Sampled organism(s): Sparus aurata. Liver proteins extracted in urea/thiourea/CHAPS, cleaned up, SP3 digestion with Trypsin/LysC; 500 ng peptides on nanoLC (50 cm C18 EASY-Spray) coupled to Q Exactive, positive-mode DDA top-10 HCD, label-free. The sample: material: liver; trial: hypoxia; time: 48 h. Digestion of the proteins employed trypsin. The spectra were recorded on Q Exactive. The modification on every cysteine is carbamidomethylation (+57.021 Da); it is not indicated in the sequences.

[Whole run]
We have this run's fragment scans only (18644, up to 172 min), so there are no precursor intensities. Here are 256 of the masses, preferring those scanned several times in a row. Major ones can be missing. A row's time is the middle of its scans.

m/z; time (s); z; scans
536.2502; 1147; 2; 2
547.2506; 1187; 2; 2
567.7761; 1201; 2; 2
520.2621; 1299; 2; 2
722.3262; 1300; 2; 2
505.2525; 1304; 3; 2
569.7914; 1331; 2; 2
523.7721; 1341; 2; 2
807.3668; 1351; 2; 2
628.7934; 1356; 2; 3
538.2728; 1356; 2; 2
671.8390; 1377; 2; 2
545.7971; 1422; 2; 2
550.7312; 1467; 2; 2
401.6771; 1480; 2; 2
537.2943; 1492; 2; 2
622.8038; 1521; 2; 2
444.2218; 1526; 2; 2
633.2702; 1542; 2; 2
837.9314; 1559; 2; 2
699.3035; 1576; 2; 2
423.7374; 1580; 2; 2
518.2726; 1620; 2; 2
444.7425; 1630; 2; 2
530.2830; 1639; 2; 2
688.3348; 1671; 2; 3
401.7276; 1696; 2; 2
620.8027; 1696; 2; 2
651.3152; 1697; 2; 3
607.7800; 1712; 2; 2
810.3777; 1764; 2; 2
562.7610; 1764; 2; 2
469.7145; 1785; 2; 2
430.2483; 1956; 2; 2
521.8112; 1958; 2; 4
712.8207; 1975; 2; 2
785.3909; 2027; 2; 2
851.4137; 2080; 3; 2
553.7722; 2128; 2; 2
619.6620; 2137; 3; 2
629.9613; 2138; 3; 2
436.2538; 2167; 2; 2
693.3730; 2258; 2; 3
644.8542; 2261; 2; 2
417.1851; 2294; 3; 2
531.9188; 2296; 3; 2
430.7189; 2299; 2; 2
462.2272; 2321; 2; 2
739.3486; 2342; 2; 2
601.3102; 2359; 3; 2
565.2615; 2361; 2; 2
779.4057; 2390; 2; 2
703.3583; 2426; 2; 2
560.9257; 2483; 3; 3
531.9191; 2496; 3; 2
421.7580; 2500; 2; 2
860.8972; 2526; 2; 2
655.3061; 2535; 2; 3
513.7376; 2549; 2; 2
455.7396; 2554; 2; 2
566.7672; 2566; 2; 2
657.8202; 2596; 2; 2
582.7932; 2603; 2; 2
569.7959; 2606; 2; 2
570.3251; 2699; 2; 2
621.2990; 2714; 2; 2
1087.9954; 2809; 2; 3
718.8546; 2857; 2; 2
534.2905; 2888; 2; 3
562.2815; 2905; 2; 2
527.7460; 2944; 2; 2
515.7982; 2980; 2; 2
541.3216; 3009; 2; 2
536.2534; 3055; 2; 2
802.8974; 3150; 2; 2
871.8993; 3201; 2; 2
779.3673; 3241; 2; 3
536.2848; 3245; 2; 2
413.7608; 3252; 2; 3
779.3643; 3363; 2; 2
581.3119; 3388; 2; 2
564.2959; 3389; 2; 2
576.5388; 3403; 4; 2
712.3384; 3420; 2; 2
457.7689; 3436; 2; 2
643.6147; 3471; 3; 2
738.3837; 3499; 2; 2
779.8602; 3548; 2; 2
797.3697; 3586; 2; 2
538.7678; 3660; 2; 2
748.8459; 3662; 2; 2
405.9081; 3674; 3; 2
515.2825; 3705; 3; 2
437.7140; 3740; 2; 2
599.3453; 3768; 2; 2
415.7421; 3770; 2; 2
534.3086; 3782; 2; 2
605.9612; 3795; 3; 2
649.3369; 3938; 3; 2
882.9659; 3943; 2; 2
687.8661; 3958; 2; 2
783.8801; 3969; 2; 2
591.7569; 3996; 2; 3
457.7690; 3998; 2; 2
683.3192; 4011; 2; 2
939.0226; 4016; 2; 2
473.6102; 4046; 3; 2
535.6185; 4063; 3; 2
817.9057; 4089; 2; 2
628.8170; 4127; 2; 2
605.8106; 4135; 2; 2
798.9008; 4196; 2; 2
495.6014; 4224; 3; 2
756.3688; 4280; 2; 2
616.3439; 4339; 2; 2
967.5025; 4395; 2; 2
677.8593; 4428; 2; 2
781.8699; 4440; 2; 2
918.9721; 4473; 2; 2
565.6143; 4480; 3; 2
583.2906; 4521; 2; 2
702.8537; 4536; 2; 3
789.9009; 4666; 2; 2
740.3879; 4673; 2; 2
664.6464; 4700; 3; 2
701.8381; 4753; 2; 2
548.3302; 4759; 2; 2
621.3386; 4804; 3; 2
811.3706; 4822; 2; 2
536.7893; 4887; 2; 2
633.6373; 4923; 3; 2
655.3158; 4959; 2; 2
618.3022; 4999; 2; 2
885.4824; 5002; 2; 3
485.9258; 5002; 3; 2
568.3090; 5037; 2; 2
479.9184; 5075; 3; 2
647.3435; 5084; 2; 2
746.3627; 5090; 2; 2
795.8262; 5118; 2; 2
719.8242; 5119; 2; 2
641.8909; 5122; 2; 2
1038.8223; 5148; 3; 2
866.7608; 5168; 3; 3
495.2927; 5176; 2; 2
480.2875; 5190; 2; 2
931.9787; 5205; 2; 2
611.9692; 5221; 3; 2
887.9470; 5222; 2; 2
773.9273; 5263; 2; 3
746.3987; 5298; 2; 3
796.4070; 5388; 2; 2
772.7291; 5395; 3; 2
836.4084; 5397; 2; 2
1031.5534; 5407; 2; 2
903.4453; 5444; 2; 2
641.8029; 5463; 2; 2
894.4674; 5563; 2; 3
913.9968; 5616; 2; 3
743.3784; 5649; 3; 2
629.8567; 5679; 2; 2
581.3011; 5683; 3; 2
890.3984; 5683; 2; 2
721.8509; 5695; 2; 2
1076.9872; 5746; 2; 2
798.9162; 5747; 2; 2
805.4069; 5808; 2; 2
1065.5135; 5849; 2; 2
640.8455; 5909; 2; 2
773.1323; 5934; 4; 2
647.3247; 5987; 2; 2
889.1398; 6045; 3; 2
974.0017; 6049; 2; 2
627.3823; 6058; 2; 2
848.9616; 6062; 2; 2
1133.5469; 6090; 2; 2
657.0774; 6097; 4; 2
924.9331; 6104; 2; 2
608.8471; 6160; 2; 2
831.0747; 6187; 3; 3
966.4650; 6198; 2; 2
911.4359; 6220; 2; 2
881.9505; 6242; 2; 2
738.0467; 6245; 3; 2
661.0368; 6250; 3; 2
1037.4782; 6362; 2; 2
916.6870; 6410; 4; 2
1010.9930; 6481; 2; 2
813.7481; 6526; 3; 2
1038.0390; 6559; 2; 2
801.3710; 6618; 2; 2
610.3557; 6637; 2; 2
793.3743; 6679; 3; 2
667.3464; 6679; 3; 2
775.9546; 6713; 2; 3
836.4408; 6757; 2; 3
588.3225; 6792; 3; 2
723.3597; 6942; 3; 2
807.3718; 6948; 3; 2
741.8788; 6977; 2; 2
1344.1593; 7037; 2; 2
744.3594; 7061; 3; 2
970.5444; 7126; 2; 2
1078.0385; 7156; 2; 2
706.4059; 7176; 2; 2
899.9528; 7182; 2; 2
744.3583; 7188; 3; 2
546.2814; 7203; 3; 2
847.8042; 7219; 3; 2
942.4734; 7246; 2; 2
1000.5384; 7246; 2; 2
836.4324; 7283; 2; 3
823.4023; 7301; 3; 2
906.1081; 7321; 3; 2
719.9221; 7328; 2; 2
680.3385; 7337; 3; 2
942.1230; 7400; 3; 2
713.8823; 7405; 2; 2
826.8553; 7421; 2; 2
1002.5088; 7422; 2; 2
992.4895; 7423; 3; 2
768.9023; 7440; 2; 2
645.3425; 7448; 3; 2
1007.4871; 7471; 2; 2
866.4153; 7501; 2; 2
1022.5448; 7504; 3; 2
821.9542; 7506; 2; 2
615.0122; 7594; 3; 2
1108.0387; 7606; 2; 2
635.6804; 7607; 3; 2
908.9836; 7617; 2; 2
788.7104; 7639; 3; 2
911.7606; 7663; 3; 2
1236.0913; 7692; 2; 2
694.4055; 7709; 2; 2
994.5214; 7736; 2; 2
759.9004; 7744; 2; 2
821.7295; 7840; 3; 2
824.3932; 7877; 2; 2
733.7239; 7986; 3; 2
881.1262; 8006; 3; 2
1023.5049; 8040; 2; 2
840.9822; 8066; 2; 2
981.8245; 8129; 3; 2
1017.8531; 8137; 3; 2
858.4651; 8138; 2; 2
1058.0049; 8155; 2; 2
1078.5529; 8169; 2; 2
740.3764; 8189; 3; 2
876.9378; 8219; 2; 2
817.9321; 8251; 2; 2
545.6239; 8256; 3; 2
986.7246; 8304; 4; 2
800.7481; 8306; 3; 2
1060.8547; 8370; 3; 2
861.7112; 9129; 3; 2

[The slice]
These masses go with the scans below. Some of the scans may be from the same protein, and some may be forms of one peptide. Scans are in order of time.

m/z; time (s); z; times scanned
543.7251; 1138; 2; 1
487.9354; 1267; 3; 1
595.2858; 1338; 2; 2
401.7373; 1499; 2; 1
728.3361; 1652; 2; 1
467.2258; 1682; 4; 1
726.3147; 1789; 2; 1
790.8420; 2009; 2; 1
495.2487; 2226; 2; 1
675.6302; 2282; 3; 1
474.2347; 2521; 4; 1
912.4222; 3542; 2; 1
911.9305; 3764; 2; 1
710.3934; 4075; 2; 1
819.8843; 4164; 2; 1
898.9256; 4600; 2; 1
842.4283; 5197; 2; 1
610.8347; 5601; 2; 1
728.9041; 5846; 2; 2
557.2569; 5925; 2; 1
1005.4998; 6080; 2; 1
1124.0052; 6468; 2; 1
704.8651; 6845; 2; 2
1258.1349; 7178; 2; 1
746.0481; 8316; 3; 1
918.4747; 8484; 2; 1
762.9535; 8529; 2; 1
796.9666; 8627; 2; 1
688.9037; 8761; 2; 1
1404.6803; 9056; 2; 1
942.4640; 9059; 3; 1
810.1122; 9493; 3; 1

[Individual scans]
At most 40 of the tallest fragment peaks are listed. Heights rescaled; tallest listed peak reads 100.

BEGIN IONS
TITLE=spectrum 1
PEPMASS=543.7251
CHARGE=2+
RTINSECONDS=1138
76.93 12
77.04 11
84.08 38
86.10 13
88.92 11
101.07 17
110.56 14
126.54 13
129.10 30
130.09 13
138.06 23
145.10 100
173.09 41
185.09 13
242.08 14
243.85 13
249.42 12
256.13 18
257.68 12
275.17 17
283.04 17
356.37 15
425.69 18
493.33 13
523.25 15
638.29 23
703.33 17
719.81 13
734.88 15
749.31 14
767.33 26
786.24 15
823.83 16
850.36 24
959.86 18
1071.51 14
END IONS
Possible sequences:
- TAM[Oxidation]EDTM[Oxidation]QK, probability 99%
Annotation:
mz,ion
145.10,a(2)
173.09,b(2)
84.08,immonium K-NH3
129.10,y(1)-H2O
767.33,y(6)
850.36,y(7)-CH4SO
638.29,y(5)
256.13,b(3)-CH4SO
101.07,immonium Q
703.33,y(6)-CH4SO
275.17,y(2)
523.25,y(4)
749.31,y(6)-H2O
130.09,y(1)-NH3

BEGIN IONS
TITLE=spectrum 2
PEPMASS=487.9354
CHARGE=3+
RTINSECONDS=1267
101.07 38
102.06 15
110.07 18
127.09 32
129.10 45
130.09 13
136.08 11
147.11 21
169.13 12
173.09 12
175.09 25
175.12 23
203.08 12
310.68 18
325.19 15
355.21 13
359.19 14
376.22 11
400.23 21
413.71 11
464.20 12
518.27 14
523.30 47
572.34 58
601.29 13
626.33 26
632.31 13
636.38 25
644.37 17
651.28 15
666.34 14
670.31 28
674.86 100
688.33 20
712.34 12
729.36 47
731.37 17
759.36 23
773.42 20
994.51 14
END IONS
Possible sequences:
- IPTRPAPPNTQNR, probability 99%
Annotation:
mz,ion
674.86,y(12)++
729.36,y(6)
523.30,b(10)++
101.07,immonium Q
626.33,y(11)++
636.38,b(6)
175.12,y(1)
518.27,y(4)
994.51,y(9)
666.34,y(12)-NH3++
355.21,internal PTR
632.31,y(5)
712.34,y(6)-NH3
413.71,y(7)++

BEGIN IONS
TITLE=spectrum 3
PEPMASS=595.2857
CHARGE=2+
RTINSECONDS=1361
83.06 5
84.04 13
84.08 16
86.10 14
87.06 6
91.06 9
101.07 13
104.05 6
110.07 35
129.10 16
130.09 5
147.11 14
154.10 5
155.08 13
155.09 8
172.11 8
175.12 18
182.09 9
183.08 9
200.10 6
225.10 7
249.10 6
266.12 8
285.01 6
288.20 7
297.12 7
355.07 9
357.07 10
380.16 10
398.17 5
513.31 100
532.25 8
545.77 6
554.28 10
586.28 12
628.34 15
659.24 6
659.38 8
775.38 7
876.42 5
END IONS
Possible sequences:
- QANTM[Oxidation]DPQLR, probability 99%
Annotation:
mz,ion
513.31,y(4)
175.12,y(1)
628.34,y(5)
86.10,immonium L/I
101.07,a(1)
84.04,immonium Q-NH3
586.28,prec-H2O++
182.09,b(2)-H2O
183.08,b(2)-NH3
172.11,a(2)
297.12,b(3)-NH3
775.38,y(6)
288.20,y(2)
200.10,b(2)
87.06,immonium N
659.24,b(6)-H2O
104.05,immonium M
876.42,y(7)
398.17,b(4)-NH3

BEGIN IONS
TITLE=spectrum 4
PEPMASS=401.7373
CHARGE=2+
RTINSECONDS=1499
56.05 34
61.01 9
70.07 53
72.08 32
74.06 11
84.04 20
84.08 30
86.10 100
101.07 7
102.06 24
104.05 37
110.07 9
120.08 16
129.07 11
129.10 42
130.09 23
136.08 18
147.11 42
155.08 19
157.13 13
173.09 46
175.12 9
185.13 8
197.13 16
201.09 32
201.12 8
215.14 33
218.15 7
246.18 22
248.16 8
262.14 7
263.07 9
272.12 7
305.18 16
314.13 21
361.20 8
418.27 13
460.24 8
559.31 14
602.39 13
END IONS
Possible sequences:
- AEAIISAK, probability 99%
Annotation:
mz,ion
86.10,immonium L/I
173.09,a(2)
147.11,y(1)
129.10,y(1)-H2O
201.09,b(2)
84.08,immonium K-NH3
102.06,immonium E
130.09,y(1)-NH3
84.04,immonium E-H2O
305.18,y(3)
602.39,y(6)
418.27,y(4)
201.12,y(2)-NH3
218.15,y(2)
272.12,b(3)

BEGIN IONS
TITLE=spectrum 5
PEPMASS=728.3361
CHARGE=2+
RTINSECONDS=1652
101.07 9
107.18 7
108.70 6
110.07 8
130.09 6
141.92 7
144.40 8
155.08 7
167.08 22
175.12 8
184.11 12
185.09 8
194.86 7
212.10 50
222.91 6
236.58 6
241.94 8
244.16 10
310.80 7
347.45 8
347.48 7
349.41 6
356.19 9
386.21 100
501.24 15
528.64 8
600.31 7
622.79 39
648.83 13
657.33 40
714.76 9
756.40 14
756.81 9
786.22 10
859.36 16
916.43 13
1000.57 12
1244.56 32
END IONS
Possible sequences: no reliable match

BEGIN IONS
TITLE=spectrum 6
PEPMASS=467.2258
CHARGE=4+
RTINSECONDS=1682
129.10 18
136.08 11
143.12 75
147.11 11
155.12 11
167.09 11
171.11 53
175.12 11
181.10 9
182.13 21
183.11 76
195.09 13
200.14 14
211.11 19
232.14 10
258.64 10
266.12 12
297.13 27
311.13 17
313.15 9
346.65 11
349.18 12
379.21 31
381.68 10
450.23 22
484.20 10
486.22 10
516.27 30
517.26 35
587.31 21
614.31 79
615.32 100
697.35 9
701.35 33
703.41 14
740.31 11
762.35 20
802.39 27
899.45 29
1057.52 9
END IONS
Possible sequences:
- QVGCGHAVSAPTNAHFGR, probability 99%
Annotation:
mz,ion
614.31,y(12)++
701.35,y(6)
379.21,y(3)
516.27,y(4)
899.45,y(8)
802.39,y(7)
450.23,y(8)++
587.31,y(5)
211.11,b(2)-NH3
311.13,b(6)-H2O++
200.14,a(2)
266.12,internal GHA
346.65,b(7)-H2O++
175.12,y(1)
258.64,y(4)++
232.14,y(2)
484.20,b(5)-H2O
1057.52,y(10)
313.15,internal PTN

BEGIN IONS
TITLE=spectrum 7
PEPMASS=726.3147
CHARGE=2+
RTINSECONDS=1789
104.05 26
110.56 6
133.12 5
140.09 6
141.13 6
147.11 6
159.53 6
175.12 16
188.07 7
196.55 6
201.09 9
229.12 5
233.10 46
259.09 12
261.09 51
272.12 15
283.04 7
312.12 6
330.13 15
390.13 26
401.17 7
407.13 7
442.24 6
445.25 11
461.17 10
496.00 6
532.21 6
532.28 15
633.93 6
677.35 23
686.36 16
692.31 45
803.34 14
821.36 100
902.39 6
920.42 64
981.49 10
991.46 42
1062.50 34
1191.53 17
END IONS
Possible sequences:
- MEEAAVECSGNVR, probability 99%
Annotation:
mz,ion
821.36,y(7)
920.42,y(8)
261.09,b(2)
233.10,a(2)
692.31,y(6)
991.46,y(9)
1062.50,y(10)
390.13,b(3)
104.05,immonium M
1191.53,y(11)
175.12,y(1)
330.13,internal EEA
272.12,internal EAA
532.28,y(5)
803.34,y(7)-H2O
259.09,internal EE
445.25,y(4)
461.17,b(4)
201.09,internal EA
401.17,internal EEAA
532.21,b(5)
312.12,internal EEA-H2O
229.12,internal VE

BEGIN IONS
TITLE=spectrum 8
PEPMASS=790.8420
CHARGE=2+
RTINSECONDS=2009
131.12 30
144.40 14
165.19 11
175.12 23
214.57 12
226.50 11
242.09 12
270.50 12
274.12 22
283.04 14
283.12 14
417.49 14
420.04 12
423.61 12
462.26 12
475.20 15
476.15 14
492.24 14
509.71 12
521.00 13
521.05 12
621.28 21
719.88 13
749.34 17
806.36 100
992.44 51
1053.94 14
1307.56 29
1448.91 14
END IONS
Possible sequences:
- ICNSNWGQEESTR, probability 99%
Annotation:
mz,ion
806.36,y(7)
992.44,y(8)
1307.56,y(11)
175.12,y(1)
274.12,b(2)
621.28,y(5)
749.34,y(6)
475.20,b(4)
476.15,internal CNSN
492.24,y(4)

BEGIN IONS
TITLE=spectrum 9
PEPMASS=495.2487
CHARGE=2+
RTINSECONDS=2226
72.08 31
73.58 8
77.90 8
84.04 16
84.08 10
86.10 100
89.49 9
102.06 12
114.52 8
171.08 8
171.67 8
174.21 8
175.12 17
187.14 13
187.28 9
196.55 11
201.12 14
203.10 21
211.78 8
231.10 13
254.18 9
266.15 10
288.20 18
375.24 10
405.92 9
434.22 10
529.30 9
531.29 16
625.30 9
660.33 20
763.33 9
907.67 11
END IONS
Possible sequences:
- LSEEEQVR, probability 30%
- LSEEAVGER, probability 20%
- ESIENEIR, probability 15%
- TVEELDQR, probability 15%
Another sequence also explains some of the peaks.
Annotation (best match):
mz,ion
86.10,immonium L/I
72.08,immonium V
660.33,y(5)
175.12,y(1)
531.29,y(4)
84.04,immonium E-H2O
201.12,b(2)
102.06,immonium E
266.15,y(4)++

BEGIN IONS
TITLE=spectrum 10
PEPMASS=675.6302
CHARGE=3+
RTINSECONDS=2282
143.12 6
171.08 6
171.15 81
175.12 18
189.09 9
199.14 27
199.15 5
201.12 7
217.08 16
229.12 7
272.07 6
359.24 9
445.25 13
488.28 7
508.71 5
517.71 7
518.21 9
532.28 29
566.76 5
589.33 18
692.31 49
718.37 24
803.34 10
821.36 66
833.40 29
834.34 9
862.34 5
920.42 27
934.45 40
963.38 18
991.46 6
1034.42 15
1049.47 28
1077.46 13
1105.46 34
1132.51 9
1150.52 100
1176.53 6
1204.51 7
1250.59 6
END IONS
Compared with scan 7, this peptide measures about 573.25 Da heavier. The peaks in common include scan 7's y(1), y(4), y(5), y(6), y(7), y(8) and y(9). Shifted by that mass: that scan's b(2) to 834.34 (b(7) here), b(3) to 963.38 (b(8) here), b(4) to 1034.42 (b(9) here), b(5) to 1105.46 (b(10) here).
Possible sequences:
- TSNDRMEEAAVECSGNVR, probability 99%
Annotation:
mz,ion
821.36,y(7)
692.31,y(6)
1105.46,b(10)
532.28,y(5)
920.42,y(8)
175.12,y(1)
963.38,b(8)
1034.42,b(9)
445.25,y(4)
1077.46,a(10)
803.34,y(7)-H2O
189.09,b(2)
834.34,b(7)
201.12,internal VE-CO
1204.51,b(11)
517.71,b(9)++
229.12,internal VE
991.46,y(9)
1176.53,a(11)
171.08,b(2)-H2O
508.71,b(9)-H2O++

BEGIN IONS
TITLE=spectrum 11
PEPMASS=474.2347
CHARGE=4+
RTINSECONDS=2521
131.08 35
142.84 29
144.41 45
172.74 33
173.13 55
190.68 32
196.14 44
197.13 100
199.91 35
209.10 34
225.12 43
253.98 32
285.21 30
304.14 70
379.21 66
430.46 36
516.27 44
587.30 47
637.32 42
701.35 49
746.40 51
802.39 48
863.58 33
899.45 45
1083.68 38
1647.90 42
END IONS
Possible sequences:
- QLGCGHAISAPTNAHFGR, probability 90%
Annotation:
mz,ion
379.21,y(3)
701.35,y(6)
802.39,y(7)
587.30,y(5)
899.45,y(8)
516.27,y(4)
225.12,b(2)-NH3

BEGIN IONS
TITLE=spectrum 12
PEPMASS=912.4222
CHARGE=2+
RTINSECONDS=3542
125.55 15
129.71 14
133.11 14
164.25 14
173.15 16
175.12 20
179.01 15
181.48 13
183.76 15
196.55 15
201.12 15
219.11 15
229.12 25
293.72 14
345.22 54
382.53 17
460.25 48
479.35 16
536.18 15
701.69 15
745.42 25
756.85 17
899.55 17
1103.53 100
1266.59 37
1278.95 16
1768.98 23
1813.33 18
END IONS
Possible sequences:
- VESNQYGADDTALN[Deamidated]GIR, probability 90%
Annotation:
mz,ion
1103.53,y(11)
345.22,y(3)
460.25,y(4)
1266.59,y(12)
745.42,y(7)
229.12,b(2)
175.12,y(1)
201.12,a(2)

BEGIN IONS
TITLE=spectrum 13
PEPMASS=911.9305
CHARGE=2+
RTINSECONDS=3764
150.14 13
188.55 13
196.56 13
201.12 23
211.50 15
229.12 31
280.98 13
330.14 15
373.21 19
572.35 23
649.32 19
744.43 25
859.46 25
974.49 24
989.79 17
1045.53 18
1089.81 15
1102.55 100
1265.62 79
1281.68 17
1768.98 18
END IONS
Against scan 12, this peptide measures about 0.98 Da lighter. Recurring here: that scan's b(2). Moved by the same mass: that scan's y(7) to 744.43, y(11) to 1102.55, y(12) to 1265.62.
Possible sequences:
- VESNQYGADDTALNGIR, probability 99%
Annotation:
mz,ion
1102.55,y(11)
1265.62,y(12)
229.12,b(2)
859.46,y(8)
744.43,y(7)
974.49,y(9)
572.35,y(5)
201.12,a(2)
1045.53,y(10)
330.14,internal SNQ

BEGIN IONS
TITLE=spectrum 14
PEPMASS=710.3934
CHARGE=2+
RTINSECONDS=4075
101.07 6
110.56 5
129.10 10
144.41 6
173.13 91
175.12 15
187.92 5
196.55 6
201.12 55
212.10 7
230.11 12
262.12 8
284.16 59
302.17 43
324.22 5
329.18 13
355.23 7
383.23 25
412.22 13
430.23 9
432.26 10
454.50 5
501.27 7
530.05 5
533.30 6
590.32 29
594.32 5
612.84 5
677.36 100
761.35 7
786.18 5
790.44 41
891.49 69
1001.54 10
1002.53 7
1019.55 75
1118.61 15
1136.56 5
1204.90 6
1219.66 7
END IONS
Possible sequences:
- SITVQTISGTGSLR, probability 99%
Annotation:
mz,ion
677.36,y(7)
173.13,a(2)
1019.55,y(10)
891.49,y(9)
284.16,b(3)-H2O
201.12,b(2)
302.17,b(3)
790.44,y(8)
590.32,y(6)
383.23,b(4)-H2O
175.12,y(1)
1118.61,y(11)
329.18,internal TVQ
230.11,internal QT
1001.54,y(10)-H2O
432.26,y(4)
430.23,internal TVQT
1002.53,y(10)-NH3
1219.66,y(12)
501.27,y(10)-H2O++
212.10,internal QT-H2O
101.07,immonium Q
533.30,y(5)

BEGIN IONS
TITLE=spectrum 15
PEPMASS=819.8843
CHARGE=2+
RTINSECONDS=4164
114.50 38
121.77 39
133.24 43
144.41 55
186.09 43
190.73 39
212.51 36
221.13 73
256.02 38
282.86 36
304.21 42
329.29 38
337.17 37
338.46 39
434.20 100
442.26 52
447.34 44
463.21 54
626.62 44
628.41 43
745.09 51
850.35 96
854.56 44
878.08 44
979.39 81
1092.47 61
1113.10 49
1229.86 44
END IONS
Possible sequences:
- TFQGILESN[Deamidated]NAGDSGK, probability 60%
- TFQGILESNN[Deamidated]AGDSGK, probability 25%
The fragments leave the site open.
Annotation (best match):
mz,ion
434.20,b(4)
850.35,y(9)
979.39,y(10)
221.13,a(2)
1092.47,y(11)
463.21,y(5)

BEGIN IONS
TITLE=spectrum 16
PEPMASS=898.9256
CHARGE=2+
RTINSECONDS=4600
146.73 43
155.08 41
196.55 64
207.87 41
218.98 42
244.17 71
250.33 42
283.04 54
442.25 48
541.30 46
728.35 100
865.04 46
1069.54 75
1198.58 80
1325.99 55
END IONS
Possible sequences:
- GPEDTVELVEPEEEPK, probability 90%
Annotation:
mz,ion
728.35,y(6)
1198.58,y(10)
1069.54,y(9)
244.17,y(2)
155.08,b(2)

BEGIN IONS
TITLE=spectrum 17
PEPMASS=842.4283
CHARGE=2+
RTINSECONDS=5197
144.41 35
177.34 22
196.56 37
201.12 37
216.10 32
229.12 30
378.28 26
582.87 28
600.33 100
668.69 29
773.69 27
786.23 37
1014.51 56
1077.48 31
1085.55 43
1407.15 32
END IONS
Possible sequences:
- VEAGIEAAEVDPLQDK, probability 90%
Annotation:
mz,ion
600.33,y(5)
1014.51,y(9)
1085.55,y(10)
201.12,a(2)
229.12,b(2)

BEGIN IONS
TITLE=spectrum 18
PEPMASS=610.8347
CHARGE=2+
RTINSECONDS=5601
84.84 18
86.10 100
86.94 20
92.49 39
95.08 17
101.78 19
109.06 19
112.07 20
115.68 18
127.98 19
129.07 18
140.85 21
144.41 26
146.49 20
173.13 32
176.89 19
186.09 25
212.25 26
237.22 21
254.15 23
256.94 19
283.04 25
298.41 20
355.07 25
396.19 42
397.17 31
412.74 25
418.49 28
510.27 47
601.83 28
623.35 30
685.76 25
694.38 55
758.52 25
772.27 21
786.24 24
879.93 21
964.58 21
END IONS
Possible sequences:
- QGLDLALTYAR, probability 90%
Annotation:
mz,ion
86.10,immonium L/I
694.38,y(6)
510.27,y(4)
396.19,b(4)-H2O
397.17,b(4)-NH3
623.35,y(5)
601.83,prec-H2O++
186.09,b(2)

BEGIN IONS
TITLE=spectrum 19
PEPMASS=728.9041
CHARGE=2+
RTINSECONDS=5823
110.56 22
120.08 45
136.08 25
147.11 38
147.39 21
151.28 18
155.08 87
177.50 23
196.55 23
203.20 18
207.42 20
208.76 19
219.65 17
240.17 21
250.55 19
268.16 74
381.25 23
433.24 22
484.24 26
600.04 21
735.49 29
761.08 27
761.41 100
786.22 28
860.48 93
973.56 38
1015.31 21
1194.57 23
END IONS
Possible sequences:
- TDPGLLVTNLASGAK, probability 90%
Annotation:
mz,ion
761.41,y(8)
860.48,y(9)
268.16,internal PGL
147.11,y(1)
973.56,y(10)
484.24,b(5)
381.25,internal PGLL
433.24,y(5)

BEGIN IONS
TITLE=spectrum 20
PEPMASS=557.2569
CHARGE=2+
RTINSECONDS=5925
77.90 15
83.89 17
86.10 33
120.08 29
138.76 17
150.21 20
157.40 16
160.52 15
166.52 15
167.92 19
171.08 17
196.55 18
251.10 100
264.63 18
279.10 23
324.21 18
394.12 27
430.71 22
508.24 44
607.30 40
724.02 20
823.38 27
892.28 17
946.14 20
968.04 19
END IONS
Possible sequences:
- DYDIVMAMR, probability 99%
Annotation:
mz,ion
251.10,a(2)
508.24,y(4)
607.30,y(5)
86.10,immonium L/I
394.12,b(3)
279.10,b(2)

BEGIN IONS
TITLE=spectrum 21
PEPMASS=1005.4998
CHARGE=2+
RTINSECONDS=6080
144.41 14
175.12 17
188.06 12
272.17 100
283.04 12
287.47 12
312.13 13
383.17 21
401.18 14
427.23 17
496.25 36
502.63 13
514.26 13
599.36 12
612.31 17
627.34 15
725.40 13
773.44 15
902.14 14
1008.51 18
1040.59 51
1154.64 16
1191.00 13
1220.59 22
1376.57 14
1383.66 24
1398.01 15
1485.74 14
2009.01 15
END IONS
Possible sequences:
- SGAGGALIYPDPADLPQDPR, probability 90%
Annotation:
mz,ion
272.17,y(2)
496.25,b(7)-H2O
1383.66,y(12)
1220.59,y(11)
383.17,b(6)-H2O
1008.51,y(9)
612.31,y(5)
175.12,y(1)
627.34,b(8)
401.18,b(6)
312.13,b(5)-H2O
514.26,b(7)
725.40,y(6)

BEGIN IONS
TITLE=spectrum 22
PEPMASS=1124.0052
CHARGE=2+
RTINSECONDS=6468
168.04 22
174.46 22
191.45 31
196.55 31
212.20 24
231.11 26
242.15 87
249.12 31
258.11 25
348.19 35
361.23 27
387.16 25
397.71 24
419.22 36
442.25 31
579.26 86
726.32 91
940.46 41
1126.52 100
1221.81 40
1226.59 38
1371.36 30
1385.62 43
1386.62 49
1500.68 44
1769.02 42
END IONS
Possible sequences:
- LQEFTENCVDATIFCANSK, probability 90%
Annotation:
mz,ion
1126.52,y(10)
726.32,y(6)
242.15,b(2)
579.26,y(5)
1386.62,y(12) M+1
1385.62,y(12)
940.46,y(8)
419.22,y(4)
348.19,y(3)
249.12,internal FT
231.11,internal FT-H2O
258.11,internal QE

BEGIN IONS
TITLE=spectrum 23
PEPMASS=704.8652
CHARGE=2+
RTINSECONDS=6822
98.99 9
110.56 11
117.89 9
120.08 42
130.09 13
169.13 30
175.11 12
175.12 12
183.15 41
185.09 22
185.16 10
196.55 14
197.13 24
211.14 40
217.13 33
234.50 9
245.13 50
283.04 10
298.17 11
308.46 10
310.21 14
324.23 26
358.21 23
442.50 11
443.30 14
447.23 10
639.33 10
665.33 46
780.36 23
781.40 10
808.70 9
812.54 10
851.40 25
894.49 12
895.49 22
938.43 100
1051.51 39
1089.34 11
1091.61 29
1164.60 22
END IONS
Possible sequences:
- FPLLSADAFANSR, probability 99%
Annotation:
mz,ion
938.43,y(9)
245.13,b(2)
665.33,y(6)
120.08,immonium F
183.15,internal PL-CO
211.14,internal PL
1051.51,y(10)
217.13,a(2)
324.23,internal PLL
851.40,y(8)
358.21,b(3)
780.36,y(7)
1164.60,y(11)
175.12,y(1)
447.23,y(4)

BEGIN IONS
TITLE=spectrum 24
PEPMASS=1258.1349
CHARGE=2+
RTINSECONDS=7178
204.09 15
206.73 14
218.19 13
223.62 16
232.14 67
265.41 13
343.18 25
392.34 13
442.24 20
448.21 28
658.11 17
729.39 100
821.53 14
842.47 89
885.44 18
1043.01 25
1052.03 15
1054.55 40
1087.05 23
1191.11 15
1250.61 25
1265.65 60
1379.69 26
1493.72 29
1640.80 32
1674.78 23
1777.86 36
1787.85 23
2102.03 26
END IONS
Possible sequences:
- GVWAPNLHFNNPNPDIPALTDGR, probability 90%
Annotation:
mz,ion
729.39,y(7)
842.47,y(8)
232.14,y(2)
1265.65,y(12)
1054.55,y(10)
1777.86,y(16)
1640.80,y(15)
1493.72,y(14)
448.21,y(4)
1379.69,y(13)
2102.03,y(19)
343.18,b(3)
1043.01,y(19)-NH3++
1250.61,b(11)
1087.05,y(20)++

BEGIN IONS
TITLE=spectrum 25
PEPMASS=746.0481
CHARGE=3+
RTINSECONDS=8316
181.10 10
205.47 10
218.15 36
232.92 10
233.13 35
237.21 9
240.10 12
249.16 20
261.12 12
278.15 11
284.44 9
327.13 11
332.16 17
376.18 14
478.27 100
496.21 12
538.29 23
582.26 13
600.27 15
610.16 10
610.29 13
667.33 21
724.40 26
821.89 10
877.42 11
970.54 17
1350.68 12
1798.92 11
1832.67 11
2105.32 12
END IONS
Possible sequences:
- QQQQSPPTLEEFVFVPYAK, probability 90%
Annotation:
mz,ion
478.27,y(4)
218.15,y(2)
233.13,internal PY-CO
724.40,y(6)
538.29,internal PPTLE
667.33,internal PPTLEE
332.16,internal PYA
970.54,y(8)
600.27,b(5)
376.18,internal EFV
582.26,b(5)-H2O
240.10,b(2)-NH3
261.12,internal PY
496.21,b(4)-NH3
877.42,b(8)-H2O

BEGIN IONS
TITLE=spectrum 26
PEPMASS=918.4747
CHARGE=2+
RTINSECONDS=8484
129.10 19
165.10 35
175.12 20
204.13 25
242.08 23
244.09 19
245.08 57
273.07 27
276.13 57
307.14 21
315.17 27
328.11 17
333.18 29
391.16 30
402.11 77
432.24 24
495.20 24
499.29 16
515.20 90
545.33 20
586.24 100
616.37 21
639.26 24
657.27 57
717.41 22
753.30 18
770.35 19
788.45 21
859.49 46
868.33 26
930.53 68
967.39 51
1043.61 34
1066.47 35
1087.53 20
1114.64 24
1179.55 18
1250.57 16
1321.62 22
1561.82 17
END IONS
Possible sequences:
- FQDTTEALAAATALVEGK, probability 99%
Annotation:
mz,ion
930.53,y(10)
276.13,b(2)
859.49,y(9)
1043.61,y(11)
391.16,b(3)
333.18,y(3)
315.17,y(3)-H2O
204.13,y(2)
432.24,y(4)
1114.64,y(12)
717.41,y(7)
788.45,y(8)
616.37,y(6)
545.33,y(5)
129.10,y(1)-H2O

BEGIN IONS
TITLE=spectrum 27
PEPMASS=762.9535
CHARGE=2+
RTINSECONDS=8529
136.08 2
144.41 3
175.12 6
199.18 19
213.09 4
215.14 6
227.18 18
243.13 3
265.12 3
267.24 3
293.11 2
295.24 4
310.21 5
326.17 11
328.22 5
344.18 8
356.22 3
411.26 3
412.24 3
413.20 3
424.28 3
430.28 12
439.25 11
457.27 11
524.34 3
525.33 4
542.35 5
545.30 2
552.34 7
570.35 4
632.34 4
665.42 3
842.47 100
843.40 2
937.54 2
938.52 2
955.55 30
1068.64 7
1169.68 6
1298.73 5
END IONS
Possible sequences:
- LLETLLPLSDLAAR, probability 99%
Annotation:
mz,ion
842.47,y(8)
955.55,y(9)
199.18,a(2)
227.18,b(2)
430.28,y(4)
457.27,b(4)
326.17,internal LET-H2O
439.25,b(4)-H2O
344.18,internal LET
552.34,b(5)-H2O
1068.64,y(10)
215.14,internal TL
1169.68,y(11)
175.12,y(1)
1298.73,y(12)
328.22,a(3)
542.35,a(5)
632.34,y(6)
570.35,b(5)
665.42,b(6)-H2O
356.22,b(3)
411.26,internal LPLS
243.13,internal LE
413.20,internal PLSD
937.54,y(9)-H2O
938.52,y(9)-NH3
545.30,y(5)

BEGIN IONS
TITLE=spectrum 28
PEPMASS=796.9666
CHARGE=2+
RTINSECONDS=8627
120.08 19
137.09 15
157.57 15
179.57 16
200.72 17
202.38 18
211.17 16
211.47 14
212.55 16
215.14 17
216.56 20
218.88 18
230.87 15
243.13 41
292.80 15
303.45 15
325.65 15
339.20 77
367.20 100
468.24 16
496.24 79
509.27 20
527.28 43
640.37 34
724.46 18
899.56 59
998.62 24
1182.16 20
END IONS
Possible sequences:
- [Gln->pyro-Glu]-QAAIEVVPSASALIIK, probability 90%
Annotation:
mz,ion
367.20,b(4)
496.24,b(5)
339.20,a(4)
899.56,y(9)
527.28,internal PSASAL
998.62,y(10)

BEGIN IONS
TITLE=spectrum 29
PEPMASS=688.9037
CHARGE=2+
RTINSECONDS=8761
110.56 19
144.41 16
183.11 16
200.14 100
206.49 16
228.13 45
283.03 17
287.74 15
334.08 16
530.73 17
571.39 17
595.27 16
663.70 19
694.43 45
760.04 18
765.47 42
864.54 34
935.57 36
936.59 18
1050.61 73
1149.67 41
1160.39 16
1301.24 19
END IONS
Possible sequences:
- NLVDAVAHILGVR, probability 99%
Annotation:
mz,ion
200.14,a(2)
1050.61,y(10)
694.43,y(6)
228.13,b(2)
765.47,y(7)
1149.67,y(11)
935.57,y(9)
864.54,y(8)

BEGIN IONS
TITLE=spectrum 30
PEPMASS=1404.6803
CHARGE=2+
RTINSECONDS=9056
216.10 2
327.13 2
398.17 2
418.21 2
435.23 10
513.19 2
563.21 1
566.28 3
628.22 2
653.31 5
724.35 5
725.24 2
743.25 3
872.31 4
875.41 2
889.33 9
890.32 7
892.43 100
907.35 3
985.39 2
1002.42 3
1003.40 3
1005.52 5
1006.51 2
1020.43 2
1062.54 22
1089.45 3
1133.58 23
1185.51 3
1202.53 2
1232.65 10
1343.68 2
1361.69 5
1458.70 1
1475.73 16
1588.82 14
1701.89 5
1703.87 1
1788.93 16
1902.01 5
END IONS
Possible sequences:
- ENTADDNFLSLLNEVAGIPAASMPYR, probability 99%
Annotation:
mz,ion
892.43,y(8)
1133.58,y(11)
1062.54,y(10)
1475.73,y(14)
1788.93,y(17)
1588.82,y(15)
435.23,y(3)
1232.65,y(12)
889.33,b(8)-H2O
890.32,b(8)-NH3
1005.52,y(9)
1902.01,y(18)
1701.89,y(16)
653.31,y(5)
1361.69,y(13)
724.35,y(6)
1003.40,b(9)-NH3
566.28,y(4)
907.35,b(8)
1002.42,b(9)-H2O
1089.45,b(10)-H2O
743.25,b(7)-NH3
327.13,b(3)-H2O
875.41,y(8)-NH3
418.21,y(3)-NH3
628.22,b(6)-H2O
1202.53,b(11)-H2O
513.19,b(5)-H2O
1343.68,y(13)-H2O
398.17,b(4)-H2O
216.10,a(2)
1020.43,b(9)
1458.70,y(14)-NH3

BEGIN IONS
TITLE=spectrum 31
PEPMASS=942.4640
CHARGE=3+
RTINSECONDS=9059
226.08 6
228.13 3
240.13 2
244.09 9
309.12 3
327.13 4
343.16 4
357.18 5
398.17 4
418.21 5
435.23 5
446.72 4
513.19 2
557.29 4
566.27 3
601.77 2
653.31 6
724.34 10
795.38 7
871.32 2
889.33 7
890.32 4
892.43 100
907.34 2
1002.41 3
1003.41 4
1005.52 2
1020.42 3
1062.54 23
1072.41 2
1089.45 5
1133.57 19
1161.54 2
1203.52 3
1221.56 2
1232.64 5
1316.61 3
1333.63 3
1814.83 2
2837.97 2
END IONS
Possible sequences:
- ENTADDNFLSLLNEVAGIP[Oxidation]AASMPYR isolated at M+1, probability 90%
Annotation:
mz,ion
724.34,y(6)
244.09,b(2)
889.33,b(8)-H2O
795.38,y(7)
226.08,b(2)-H2O
653.31,y(5)
435.23,y(3)
1089.45,b(10)-H2O
418.21,y(3)-NH3
357.18,internal LNE
398.17,b(4)-H2O
1003.41,b(9)-NH3
327.13,b(3)-H2O
343.16,internal NEV
1203.52,b(11)-NH3
228.13,internal VAG
566.27,y(4)
1333.63,b(12)
1020.42,b(9)
1002.41,b(9)-H2O
1316.61,b(12)-NH3
513.19,b(5)-H2O
907.34,b(8)

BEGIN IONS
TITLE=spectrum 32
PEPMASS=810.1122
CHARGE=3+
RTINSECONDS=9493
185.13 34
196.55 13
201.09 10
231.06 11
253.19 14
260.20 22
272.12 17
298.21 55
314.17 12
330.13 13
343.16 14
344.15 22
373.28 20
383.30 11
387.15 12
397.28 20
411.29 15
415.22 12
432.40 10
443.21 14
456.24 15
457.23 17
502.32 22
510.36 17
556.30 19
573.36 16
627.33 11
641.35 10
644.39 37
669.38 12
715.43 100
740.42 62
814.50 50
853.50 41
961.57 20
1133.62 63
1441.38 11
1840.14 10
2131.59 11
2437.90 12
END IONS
Possible sequences:
- IAIIVDDIIDDVGDFVAAAEILK, probability 99%
Annotation:
mz,ion
715.43,y(7)
1133.62,y(11)
740.42,b(7)
298.21,b(3)
814.50,y(8)
853.50,b(8)
644.39,y(6)
185.13,b(2)
502.32,y(4)
260.20,y(2)
344.15,internal DDI
961.57,y(9)
373.28,y(3)
397.28,internal AIIV
457.23,internal DDII
510.36,b(5)
272.12,internal DVG
573.36,y(5)
411.29,b(4)
343.16,internal AAAE
443.21,internal IVDD
330.13,internal VDD
387.15,internal DDVG
314.17,internal AEI
383.30,a(4)
231.06,internal DD
201.09,internal AE

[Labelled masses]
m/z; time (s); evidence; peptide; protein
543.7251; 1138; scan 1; TAM[Oxidation]EDTM[Oxidation]QK; CMPK1
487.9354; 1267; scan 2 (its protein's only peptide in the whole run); IPTRPAPPNTQNR; Golgi reassembly-stacking protein 1-like (A0A671XN89) (rests on one peptide)
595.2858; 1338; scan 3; QANTM[Oxidation]DPQLR; FASN
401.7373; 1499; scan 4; AEAIISAK; GOT2
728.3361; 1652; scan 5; unknown; -
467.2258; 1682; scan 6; QVGCGHAVSAPTNAHFGR; a variant or close relative of Soluble scavenger receptor cysteine-rich domain-containing protein SSC5D (A0A671VY82)
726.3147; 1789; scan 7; MEEAAVECSGNVR; Soluble scavenger receptor cysteine-rich domain-containing protein SSC5D (A0A671VY82)
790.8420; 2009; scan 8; ICNSNWGQEESTR; a variant or close relative of Soluble scavenger receptor cysteine-rich domain-containing protein SSC5D (A0A671VY82)
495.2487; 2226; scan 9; LSEEEQVR (only a guess); -
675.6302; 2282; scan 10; TSNDRMEEAAVECSGNVR; Soluble scavenger receptor cysteine-rich domain-containing protein SSC5D (A0A671VY82)
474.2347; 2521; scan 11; QLGCGHAISAPTNAHFGR; Soluble scavenger receptor cysteine-rich domain-containing protein SSC5D (A0A671VY82)
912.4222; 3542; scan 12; VESNQYGADDTALN[Deamidated]GIR; VMO1
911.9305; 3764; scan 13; VESNQYGADDTALNGIR; VMO1
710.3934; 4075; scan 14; SITVQTISGTGSLR; GOT2
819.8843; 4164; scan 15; TFQGILESN[Deamidated]NAGDSGK (site uncertain); FASN
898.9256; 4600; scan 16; GPEDTVELVEPEEEPK; a variant or close relative of ADD1
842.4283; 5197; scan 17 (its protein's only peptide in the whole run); VEAGIEAAEVDPLQDK; FAM210A (rests on one peptide)
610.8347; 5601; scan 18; QGLDLALTYAR; HYI
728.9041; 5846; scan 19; TDPGLLVTNLASGAK; FASN
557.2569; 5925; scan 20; DYDIVMAMR; FASN
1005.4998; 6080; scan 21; SGAGGALIYPDPADLPQDPR; TFR2
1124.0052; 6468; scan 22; LQEFTENCVDATIFCANSK; Soluble scavenger receptor cysteine-rich domain-containing protein SSC5D (A0A671VY82)
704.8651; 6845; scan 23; FPLLSADAFANSR; a variant or close relative of FASN
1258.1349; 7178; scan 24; GVWAPNLHFNNPNPDIPALTDGR; FASN
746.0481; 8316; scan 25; QQQQSPPTLEEFVFVPYAK; FASN
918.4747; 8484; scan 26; FQDTTEALAAATALVEGK; NOP58
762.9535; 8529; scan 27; LLETLLPLSDLAAR; FASN
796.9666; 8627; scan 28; [Gln->pyro-Glu]-QAAIEVVPSASALIIK; RPL12
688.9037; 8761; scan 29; NLVDAVAHILGVR; FASN
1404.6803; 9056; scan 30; ENTADDNFLSLLNEVAGIPAASMPYR; FASN
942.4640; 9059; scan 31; ENTADDNFLSLLNEVAGIP[Oxidation]AASMPYR isolated at M+1; FASN
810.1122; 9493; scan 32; IAIIVDDIIDDVGDFVAAAEILK; PRPSAP1

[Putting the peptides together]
- Scans 3, 15, 19, 20, 23, 24, 25, 27, 29, 30 and 31: 10 peptides of Fatty acid synthase (FASN, A0A671VHI1) or of its close relatives.
- Scans 4 and 14: 2 peptides of Aspartate aminotransferase (GOT2, A0A671UCE4). These scans cover residues 81-88 and 124-137 of its 428 residues.
- Scans 6, 7, 8, 10, 11 and 22: 6 peptides of Soluble scavenger receptor cysteine-rich domain-containing protein SSC5D (LOC115573554, A0A671VY82) or of its close relatives.